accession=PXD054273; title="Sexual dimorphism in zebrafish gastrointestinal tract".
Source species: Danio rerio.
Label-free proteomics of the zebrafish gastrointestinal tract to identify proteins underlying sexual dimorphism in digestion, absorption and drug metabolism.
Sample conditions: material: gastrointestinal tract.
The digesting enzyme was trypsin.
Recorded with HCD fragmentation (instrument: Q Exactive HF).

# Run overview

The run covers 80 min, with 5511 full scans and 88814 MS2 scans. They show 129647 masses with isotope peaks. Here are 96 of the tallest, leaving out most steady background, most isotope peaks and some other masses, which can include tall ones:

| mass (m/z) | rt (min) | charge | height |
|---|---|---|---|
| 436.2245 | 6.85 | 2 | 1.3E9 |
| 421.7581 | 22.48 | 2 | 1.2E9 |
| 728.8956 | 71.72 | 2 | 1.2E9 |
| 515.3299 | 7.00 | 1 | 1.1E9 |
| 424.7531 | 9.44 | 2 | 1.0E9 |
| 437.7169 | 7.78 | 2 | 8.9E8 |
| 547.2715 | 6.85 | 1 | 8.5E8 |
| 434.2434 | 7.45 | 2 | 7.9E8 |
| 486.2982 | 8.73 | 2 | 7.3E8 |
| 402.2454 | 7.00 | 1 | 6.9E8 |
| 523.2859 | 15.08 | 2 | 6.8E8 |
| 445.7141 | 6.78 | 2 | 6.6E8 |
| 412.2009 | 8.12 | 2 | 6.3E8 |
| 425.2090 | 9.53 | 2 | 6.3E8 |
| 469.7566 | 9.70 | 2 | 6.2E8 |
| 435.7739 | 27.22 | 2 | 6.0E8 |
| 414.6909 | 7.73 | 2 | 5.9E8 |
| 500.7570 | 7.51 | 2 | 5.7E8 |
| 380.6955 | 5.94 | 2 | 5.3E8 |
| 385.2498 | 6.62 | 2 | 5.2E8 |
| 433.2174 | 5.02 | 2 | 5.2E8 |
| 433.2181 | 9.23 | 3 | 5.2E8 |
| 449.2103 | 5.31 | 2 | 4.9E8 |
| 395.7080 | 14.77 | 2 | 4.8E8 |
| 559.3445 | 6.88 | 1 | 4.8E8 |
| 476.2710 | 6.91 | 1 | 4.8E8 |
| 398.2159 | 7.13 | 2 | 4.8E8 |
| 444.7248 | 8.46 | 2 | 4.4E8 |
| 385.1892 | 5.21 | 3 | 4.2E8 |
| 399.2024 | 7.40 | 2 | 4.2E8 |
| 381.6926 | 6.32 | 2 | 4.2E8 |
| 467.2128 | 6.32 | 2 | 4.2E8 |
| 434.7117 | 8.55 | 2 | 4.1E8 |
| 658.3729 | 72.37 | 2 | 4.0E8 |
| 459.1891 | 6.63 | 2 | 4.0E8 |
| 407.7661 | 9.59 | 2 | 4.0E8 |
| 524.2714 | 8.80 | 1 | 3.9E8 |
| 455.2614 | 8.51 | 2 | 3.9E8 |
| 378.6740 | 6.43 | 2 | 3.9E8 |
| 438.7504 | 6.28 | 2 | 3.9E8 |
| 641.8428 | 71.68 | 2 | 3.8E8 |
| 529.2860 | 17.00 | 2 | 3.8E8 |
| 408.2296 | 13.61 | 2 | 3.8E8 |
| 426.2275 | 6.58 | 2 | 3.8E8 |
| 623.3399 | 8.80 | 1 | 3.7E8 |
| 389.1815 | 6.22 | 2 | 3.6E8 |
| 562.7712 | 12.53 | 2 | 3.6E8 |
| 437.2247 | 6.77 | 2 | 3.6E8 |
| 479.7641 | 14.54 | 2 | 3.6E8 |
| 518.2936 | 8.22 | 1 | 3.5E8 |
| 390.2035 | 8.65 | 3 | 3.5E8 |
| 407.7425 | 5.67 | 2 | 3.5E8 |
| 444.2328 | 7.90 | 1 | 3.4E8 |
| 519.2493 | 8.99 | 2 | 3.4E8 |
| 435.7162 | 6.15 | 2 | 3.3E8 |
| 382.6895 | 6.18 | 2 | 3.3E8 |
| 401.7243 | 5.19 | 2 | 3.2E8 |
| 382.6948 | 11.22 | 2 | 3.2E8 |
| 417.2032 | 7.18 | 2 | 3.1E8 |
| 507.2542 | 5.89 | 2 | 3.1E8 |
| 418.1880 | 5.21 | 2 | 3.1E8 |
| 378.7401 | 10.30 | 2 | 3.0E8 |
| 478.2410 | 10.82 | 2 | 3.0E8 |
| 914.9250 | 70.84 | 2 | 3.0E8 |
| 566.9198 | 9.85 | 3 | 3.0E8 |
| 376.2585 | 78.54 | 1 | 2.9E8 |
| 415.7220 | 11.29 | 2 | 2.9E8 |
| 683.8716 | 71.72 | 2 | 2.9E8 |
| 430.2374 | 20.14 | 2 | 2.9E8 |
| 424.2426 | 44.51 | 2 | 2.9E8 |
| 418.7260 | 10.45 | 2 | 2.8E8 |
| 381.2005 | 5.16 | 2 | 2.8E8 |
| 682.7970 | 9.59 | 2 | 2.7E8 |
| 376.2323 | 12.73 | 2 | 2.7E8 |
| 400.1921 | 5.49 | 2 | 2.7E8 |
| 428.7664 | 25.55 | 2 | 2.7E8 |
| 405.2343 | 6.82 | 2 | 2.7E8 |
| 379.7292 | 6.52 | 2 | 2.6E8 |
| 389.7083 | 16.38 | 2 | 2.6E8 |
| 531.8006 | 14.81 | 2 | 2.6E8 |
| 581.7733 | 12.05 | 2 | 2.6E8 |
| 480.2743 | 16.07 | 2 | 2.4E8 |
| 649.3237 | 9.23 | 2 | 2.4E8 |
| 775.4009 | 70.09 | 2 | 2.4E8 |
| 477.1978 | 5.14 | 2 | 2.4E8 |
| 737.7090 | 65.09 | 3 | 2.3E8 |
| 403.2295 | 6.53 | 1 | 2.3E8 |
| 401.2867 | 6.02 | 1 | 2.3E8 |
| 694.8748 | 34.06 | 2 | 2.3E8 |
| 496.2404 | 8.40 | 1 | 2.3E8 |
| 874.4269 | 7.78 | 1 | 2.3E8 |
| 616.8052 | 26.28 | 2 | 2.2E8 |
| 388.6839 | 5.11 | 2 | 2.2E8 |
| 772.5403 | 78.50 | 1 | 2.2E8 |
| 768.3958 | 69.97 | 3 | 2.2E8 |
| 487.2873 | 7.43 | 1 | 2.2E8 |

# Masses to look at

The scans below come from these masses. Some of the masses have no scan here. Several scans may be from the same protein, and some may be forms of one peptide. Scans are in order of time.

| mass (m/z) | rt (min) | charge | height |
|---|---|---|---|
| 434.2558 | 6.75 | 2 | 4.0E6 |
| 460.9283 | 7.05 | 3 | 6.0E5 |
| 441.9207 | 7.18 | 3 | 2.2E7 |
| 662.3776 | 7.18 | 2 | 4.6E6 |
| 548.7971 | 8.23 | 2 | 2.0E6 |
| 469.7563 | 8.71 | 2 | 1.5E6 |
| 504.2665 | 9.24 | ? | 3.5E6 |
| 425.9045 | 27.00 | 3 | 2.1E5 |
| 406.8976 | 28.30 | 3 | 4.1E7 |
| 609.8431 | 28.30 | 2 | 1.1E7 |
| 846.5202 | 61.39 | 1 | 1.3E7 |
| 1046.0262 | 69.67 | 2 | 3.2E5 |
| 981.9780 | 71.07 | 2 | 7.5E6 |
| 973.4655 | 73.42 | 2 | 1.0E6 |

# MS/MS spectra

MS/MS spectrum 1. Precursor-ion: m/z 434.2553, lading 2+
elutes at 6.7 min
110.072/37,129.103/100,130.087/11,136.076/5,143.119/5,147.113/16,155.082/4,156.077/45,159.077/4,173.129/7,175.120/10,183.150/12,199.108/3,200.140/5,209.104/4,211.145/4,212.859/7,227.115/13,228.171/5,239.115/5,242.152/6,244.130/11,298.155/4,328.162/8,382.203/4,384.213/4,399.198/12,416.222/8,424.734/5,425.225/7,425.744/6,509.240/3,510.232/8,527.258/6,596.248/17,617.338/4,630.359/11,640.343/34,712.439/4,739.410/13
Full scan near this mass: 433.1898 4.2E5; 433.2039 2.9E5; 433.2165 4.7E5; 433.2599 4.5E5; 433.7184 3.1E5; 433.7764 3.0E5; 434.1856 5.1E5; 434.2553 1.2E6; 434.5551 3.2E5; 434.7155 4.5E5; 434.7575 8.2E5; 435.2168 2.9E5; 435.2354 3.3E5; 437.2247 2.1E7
Suggested sequence: KVLQATAH
Probability correct: 0.99
Alternative assignments: none close
Source protein: N-acetyltaurine hydrolase (pter, Q0P3Z2)
Assigned peaks:
156.077	y1
227.115	y2
328.162	y3
399.198	y4
527.258	y5
640.343	y6
739.410	y7
228.171	b2
712.439	b7
209.104	y2-H2O
510.232	y5-NH3
211.145	b2-NH3
425.744	prec-NH3^2+
242.152	int. LQ
244.130	int. ATA
110.072	imm(H)

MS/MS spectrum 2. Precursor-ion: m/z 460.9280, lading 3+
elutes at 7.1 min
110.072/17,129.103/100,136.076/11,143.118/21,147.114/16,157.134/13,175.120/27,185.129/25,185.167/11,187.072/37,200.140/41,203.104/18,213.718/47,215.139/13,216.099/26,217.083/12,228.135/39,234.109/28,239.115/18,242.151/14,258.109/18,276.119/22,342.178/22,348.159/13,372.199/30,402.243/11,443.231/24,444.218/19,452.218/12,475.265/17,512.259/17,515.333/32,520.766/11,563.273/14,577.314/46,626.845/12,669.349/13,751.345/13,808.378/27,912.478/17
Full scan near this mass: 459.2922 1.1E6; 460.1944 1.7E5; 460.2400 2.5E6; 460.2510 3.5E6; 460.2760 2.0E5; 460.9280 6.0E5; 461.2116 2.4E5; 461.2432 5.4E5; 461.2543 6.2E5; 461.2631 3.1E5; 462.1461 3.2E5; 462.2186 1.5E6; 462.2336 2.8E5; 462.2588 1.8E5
Suggested sequence: KVLQATAH[Carbamidomethyl]AQTR
Probability correct: 0.75
Alternative assignments: none close
Source protein: N-acetyltaurine hydrolase (pter, Q0P3Z2), if the peptide is right
Assigned peaks:
175.120	y1
475.265	y4
669.349	y5
912.478	y8
520.766	y9^2+
577.314	y10^2+
626.845	y11^2+
512.259	y9-NH3^2+
110.072	imm(H)

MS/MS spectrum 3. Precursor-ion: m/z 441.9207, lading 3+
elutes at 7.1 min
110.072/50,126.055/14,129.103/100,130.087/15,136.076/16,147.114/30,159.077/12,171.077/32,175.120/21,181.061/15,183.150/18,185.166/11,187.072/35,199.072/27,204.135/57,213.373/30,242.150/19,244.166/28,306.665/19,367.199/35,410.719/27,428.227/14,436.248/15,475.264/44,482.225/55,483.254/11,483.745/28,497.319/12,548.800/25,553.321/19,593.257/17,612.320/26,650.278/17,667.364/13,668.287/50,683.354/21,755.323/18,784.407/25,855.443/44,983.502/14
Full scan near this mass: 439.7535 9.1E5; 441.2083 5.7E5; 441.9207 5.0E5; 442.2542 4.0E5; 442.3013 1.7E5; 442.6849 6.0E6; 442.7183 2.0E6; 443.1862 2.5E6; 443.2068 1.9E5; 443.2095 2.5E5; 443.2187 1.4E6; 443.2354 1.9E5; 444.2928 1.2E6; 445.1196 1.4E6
Compared with scan 1, this peptide measures about 456.24 Da heavier. Shifted by that mass: that scan's y1 to 612.320 (y5 here), y2 to 683.354 (y6 here), y3 to 784.407 (y7 here), y4 to 855.443 (y8 here), y5 to 983.502 (y9 here).
Suggested sequence: KVLQATAHAQTR
Probability correct: 0.99
Alternative assignments: none close
Source protein: N-acetyltaurine hydrolase (pter, Q0P3Z2)
Assigned peaks:
175.120	y1
475.264	y4
612.320	y5
306.665	y5^2+
683.354	y6
784.407	y7
855.443	y8
428.227	y8^2+
983.502	y9
548.800	y10^2+
483.254	y9-H2O^2+
483.745	y9-NH3^2+
436.248	prec-NH3^3+
110.072	imm(H)
Probably co-isolated: ESGEDYGK (2+, m/z 442.68): y1 147.114, y2 204.135, y3 367.199, y4 482.225, y6 668.287, y7 755.323

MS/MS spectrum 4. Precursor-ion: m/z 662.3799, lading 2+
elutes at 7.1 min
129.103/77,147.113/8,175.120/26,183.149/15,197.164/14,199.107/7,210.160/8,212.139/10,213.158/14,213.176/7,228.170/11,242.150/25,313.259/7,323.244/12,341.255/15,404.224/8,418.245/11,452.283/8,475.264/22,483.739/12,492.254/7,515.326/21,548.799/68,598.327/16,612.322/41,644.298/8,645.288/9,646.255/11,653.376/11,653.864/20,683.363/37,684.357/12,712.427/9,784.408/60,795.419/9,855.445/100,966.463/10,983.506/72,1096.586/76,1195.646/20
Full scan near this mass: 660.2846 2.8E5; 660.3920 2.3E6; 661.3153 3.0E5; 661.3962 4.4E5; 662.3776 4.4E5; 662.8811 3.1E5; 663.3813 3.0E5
The same neutral mass as scan 3, in a different charge state and at about the same time. Shared peaks include scan 3's y1, y4, y5, y6, y7, y8, y9 and y10^2+.
Suggested sequence: KVLQATAHAQTR
Probability correct: 0.99
Alternative assignments: none close
Source protein: N-acetyltaurine hydrolase (pter, Q0P3Z2)
Assigned peaks:
175.120	y1
404.224	y3
475.264	y4
612.322	y5
683.363	y6
784.408	y7
855.445	y8
983.506	y9
492.254	y9^2+
1096.586	y10
548.799	y10^2+
1195.646	y11
598.327	y11^2+
228.170	b2
341.255	b3
712.427	b7
966.463	y9-NH3
483.739	y9-NH3^2+
210.160	b2-H2O
323.244	b3-H2O
452.283	b4-NH3
313.259	a3
653.376	prec-H2O^2+
653.864	prec-NH3^2+
213.158	int. VL
242.150	int. LQ

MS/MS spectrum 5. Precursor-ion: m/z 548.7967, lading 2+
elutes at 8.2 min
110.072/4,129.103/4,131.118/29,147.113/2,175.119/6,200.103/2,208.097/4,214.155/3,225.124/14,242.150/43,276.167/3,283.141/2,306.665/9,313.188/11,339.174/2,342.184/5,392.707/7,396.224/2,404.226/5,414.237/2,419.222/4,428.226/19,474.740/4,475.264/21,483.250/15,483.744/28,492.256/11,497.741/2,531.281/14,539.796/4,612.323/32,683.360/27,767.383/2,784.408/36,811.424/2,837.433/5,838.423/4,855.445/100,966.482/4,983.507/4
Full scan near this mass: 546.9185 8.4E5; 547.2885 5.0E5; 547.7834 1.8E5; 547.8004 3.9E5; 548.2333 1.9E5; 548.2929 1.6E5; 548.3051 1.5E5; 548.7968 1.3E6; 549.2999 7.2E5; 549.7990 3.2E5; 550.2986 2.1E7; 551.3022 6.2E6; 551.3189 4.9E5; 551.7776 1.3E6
Relative to scan 3, the neutral mass is about 227.16 Da lighter. The peaks in common include that scan's y4, y5, y5^2+, y6, y7, y8, y8^2+ and y9.
Suggested sequence: LQATAHAQTR
Probability correct: 0.99
Alternative assignments: none close
Source protein: N-acetyltaurine hydrolase (pter, Q0P3Z2)
Assigned peaks:
175.119	y1
276.167	y2
404.226	y3
475.264	y4
612.323	y5
306.665	y5^2+
683.360	y6
342.184	y6^2+
784.408	y7
392.707	y7^2+
855.445	y8
428.226	y8^2+
983.507	y9
492.256	y9^2+
242.150	b2
313.188	b3
414.237	b4
767.383	y7-NH3
837.433	y8-H2O
838.423	y8-NH3
419.222	y8-H2O^2+
966.482	y9-NH3
483.250	y9-H2O^2+
483.744	y9-NH3^2+
225.124	b2-NH3
396.224	b4-H2O
214.155	a2
539.796	prec-H2O^2+
200.103	int. QA
110.072	imm(H)

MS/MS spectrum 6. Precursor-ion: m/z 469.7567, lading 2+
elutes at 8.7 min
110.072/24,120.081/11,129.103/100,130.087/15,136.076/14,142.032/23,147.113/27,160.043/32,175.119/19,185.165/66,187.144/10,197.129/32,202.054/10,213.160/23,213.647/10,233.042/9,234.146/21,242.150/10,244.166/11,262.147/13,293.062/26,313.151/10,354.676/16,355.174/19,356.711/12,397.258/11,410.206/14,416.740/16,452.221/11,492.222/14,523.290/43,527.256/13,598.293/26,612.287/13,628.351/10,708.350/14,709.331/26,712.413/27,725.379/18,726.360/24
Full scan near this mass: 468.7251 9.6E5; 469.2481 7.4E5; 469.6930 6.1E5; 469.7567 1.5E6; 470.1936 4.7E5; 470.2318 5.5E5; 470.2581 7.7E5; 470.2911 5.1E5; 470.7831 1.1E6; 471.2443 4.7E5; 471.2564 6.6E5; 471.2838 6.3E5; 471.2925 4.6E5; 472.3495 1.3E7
Suggested sequence: VLQATAHAQ
Probability correct: 0.98
Alternative assignments: none close
Source protein: N-acetyltaurine hydrolase (pter, Q0P3Z2)
Assigned peaks:
355.174	y3
527.256	y5
598.293	y6
726.360	y7
213.160	b2
708.350	y7-H2O
709.331	y7-NH3
354.676	y7-H2O^2+
185.165	a2
110.072	imm(H)

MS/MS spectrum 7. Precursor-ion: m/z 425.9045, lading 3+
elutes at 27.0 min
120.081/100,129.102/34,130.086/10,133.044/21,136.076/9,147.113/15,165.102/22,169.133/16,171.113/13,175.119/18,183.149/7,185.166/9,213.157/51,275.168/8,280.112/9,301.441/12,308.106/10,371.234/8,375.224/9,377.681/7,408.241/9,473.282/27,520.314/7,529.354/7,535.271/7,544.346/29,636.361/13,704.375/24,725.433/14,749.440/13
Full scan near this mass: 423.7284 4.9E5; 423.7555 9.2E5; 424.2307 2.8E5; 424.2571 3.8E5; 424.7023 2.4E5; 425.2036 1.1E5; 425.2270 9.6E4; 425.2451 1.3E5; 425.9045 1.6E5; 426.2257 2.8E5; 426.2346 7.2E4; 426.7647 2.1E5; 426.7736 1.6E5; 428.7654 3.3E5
Suggested sequence: LGC[Carbamidomethyl]PVIIH[Carbamidomethyl]PGR
Probability correct: 0.70
Alternative assignments: none close
Source protein: N-acetyltaurine hydrolase (pter, Q0P3Z2), if the peptide is right
Assigned peaks:
175.119	y1
165.102	y3^2+
636.361	y5
749.440	y6
375.224	y6^2+
473.282	y8^2+
171.113	b2
133.044	imm(C(cam))

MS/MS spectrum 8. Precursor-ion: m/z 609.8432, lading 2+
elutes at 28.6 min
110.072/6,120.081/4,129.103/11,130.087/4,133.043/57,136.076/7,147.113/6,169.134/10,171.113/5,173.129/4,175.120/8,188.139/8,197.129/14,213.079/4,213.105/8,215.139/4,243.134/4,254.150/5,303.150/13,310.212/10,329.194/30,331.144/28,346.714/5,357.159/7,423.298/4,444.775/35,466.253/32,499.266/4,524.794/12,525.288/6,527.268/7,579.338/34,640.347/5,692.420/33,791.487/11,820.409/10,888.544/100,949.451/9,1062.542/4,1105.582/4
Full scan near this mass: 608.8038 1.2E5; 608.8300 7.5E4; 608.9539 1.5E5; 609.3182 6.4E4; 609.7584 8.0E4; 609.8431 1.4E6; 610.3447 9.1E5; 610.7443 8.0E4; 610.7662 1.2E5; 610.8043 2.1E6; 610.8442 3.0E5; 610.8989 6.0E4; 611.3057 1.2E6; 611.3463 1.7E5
Suggested sequence: LGC[Carbamidomethyl]PVIIHPGR
Probability correct: 0.99
Alternative assignments: none close
Source protein: N-acetyltaurine hydrolase (pter, Q0P3Z2)
Assigned peaks:
175.120	y1
329.194	y3
466.253	y4
579.338	y5
692.420	y6
346.714	y6^2+
791.487	y7
888.544	y8
444.775	y8^2+
524.794	y9^2+
171.113	b2
331.144	b3
527.268	b5
640.347	b6
303.150	a3
169.134	int. PV-CO
197.129	int. PV
310.212	int. PVI
357.159	int. C[Carbamidomethyl]PV
423.298	int. PVII
110.072	imm(H)
133.043	imm(C(cam))

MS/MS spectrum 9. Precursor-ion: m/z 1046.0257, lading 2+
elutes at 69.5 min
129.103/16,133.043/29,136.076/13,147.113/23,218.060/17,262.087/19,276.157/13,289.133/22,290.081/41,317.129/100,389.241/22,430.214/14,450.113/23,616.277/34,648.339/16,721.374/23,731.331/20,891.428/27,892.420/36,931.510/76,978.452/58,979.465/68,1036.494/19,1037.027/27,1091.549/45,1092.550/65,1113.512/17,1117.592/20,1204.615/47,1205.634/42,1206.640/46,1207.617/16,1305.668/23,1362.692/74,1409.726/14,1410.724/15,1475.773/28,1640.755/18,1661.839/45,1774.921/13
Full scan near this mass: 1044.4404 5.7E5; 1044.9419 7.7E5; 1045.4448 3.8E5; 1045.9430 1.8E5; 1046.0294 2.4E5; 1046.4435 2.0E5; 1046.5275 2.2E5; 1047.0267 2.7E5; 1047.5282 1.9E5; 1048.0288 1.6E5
Suggested sequence: C[Carbamidomethyl]GVIGEIGTSWPITESEKK
Probability correct: 0.99
Alternative assignments: none close
Source protein: N-acetyltaurine hydrolase (pter, Q0P3Z2)
Assigned peaks:
147.113	y1
721.374	y6
931.510	y8
1117.592	y9
1204.615	y10
1305.668	y11
1362.692	y12
1475.773	y13
1661.839	y15
1774.921	y16
218.060	b2
317.129	b3
430.214	b4
616.277	b6
129.103	y1-H2O
133.043	a1
289.133	a3
1037.027	prec-H2O^2+

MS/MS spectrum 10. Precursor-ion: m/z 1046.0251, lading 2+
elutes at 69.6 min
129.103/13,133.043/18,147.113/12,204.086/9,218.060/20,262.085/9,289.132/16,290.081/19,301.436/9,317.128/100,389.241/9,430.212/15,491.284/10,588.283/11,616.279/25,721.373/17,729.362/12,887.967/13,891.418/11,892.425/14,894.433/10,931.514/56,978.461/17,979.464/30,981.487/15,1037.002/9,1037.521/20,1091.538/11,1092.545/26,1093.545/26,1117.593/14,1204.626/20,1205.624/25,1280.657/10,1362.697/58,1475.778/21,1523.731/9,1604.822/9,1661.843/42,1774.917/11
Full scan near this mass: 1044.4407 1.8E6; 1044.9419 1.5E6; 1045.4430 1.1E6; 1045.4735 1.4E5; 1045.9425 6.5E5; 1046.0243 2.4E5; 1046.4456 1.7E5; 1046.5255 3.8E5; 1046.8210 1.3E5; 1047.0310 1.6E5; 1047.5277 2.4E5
The same precursor as scan 9 and at about the same time. Shared peaks include that scan's y6, y8, y9, y10, y12, y13, y15 and y16.
Suggested sequence: C[Carbamidomethyl]GVIGEIGTSWPITESEKK
Probability correct: 0.99
Alternative assignments: none close
Source protein: N-acetyltaurine hydrolase (pter, Q0P3Z2)
Assigned peaks:
147.113	y1
491.284	y4
721.373	y6
931.514	y8
1117.593	y9
1204.626	y10
1362.697	y12
1475.778	y13
1604.822	y14
1661.843	y15
1774.917	y16
887.967	y16^2+
218.060	b2
317.128	b3
430.212	b4
616.279	b6
729.362	b7
129.103	y1-H2O
133.043	a1
289.132	a3
588.283	a6
1037.521	prec-NH3^2+
1205.624	y10 iso1

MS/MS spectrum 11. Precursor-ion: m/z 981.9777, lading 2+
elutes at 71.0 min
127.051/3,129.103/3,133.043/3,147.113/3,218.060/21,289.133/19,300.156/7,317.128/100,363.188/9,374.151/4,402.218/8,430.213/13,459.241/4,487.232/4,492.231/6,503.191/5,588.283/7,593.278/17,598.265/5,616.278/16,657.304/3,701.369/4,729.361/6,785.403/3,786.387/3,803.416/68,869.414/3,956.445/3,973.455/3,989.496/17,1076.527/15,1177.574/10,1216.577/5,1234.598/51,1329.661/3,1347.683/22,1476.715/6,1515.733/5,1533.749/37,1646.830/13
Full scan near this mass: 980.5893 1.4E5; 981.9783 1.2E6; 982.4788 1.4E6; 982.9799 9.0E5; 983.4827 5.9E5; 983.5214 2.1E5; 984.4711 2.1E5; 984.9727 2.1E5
Compared with scan 10, the neutral mass is about 128.09 Da lighter. Recurring here: that scan's b2, b3, b4, b6, b7 and y1. Shifted by that mass: that scan's y4 to 363.188 (y3 here), y6 to 593.278 (y5 here), y8 to 803.416 (y7 here), y9 to 989.496 (y8 here), y10 to 1076.527 (y9 here).
Suggested sequence: C[Carbamidomethyl]GVIGEIGTSWPITESEK
Probability correct: 0.99
Alternative assignments: none close
Source protein: N-acetyltaurine hydrolase (pter, Q0P3Z2)
Assigned peaks:
147.113	y1
363.188	y3
492.231	y4
593.278	y5
803.416	y7
989.496	y8
1076.527	y9
1177.574	y10
1234.598	y11
1347.683	y12
1476.715	y13
1533.749	y14
1646.830	y15
218.060	b2
317.128	b3
430.213	b4
487.232	b5
616.278	b6
729.361	b7
786.387	b8
129.103	y1-H2O
785.403	y7-H2O
1216.577	y11-H2O
1329.661	y12-H2O
1515.733	y14-H2O
598.265	b6-H2O
869.414	b9-H2O
956.445	b10-H2O
133.043	a1
289.133	a3
402.218	a4
459.241	a5
588.283	a6
701.369	a7
300.156	int. IGE

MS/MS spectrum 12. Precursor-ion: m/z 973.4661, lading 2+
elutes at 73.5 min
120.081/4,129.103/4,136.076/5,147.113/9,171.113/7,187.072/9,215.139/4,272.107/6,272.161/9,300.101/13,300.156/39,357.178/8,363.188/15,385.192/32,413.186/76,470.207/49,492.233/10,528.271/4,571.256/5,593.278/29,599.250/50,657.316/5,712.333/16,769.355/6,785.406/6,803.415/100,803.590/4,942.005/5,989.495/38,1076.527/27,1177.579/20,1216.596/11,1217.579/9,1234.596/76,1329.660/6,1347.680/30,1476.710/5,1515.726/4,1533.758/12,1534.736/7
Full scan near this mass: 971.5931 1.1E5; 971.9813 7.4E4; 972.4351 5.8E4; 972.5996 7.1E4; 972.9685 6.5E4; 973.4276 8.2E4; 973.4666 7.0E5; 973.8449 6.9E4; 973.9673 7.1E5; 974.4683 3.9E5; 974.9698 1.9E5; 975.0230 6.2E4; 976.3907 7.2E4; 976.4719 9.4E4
Relative to scan 11, the neutral mass is about 17.02 Da lighter. Shared peaks include that scan's y5, y7, y8, y9, y10, y11, y12 and y13. Moved by the same mass: that scan's b3 to 300.101, b4 to 413.186, b5 to 470.207, b6 to 599.250, b7 to 712.333.
Suggested sequence: C[Pyro-carbamidomethyl]GVIGEIGTSWPITESEK
Probability correct: 0.70
Alternative assignments: none close
Source protein: N-acetyltaurine hydrolase (pter, Q0P3Z2), if the peptide is right
Assigned peaks:
147.113	y1
363.188	y3
492.233	y4
593.278	y5
803.415	y7
989.495	y8
1076.527	y9
1177.579	y10
1234.596	y11
1347.680	y12
1476.710	y13
300.101	b3
413.186	b4
470.207	b5
599.250	b6
712.333	b7
769.355	b8
129.103	y1-H2O
785.406	y7-H2O
1216.596	y11-H2O
1217.579	y11-NH3
1329.660	y12-H2O
1515.726	y14-H2O
272.107	a3
385.192	a4
571.256	a6
171.113	int. IG
187.072	int. GE
215.139	int. IT
272.161	int. IGT
300.156	int. IGE
357.178	int. GEIG
528.271	int. PITES

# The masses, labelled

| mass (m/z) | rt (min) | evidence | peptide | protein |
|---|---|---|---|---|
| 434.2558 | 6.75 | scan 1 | KVLQATAH | pter |
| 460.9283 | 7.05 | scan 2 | KVLQATAH[Carbamidomethyl]AQTR (uncertain) | pter, if the peptide is right |
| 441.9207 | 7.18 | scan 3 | KVLQATAHAQTR | pter |
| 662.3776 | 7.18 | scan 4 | KVLQATAHAQTR | pter |
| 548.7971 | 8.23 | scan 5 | LQATAHAQTR | pter |
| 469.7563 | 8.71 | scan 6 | VLQATAHAQ | pter |
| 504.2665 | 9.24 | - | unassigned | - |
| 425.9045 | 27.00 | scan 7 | LGC[Carbamidomethyl]PVIIH[Carbamidomethyl]PGR (uncertain) | pter, if the peptide is right |
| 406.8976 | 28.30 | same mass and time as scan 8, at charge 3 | LGC[Carbamidomethyl]PVIIHPGR | pter |
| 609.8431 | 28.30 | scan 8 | LGC[Carbamidomethyl]PVIIHPGR | pter |
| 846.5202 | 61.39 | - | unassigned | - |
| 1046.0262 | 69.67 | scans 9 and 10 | C[Carbamidomethyl]GVIGEIGTSWPITESEKK | pter |
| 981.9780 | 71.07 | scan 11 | C[Carbamidomethyl]GVIGEIGTSWPITESEK | pter |
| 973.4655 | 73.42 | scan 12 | C[Pyro-carbamidomethyl]GVIGEIGTSWPITESEK (uncertain) | pter, if the peptide is right |

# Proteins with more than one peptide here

- Scans 1, 3, 4, 5, 6, 8, 9, 10 and 11: 7 peptides of N-acetyltaurine hydrolase (pter, Q0P3Z2). These scans cover residues 164-204 of its 349 residues. Scans 2, 7 and 12 may belong here too.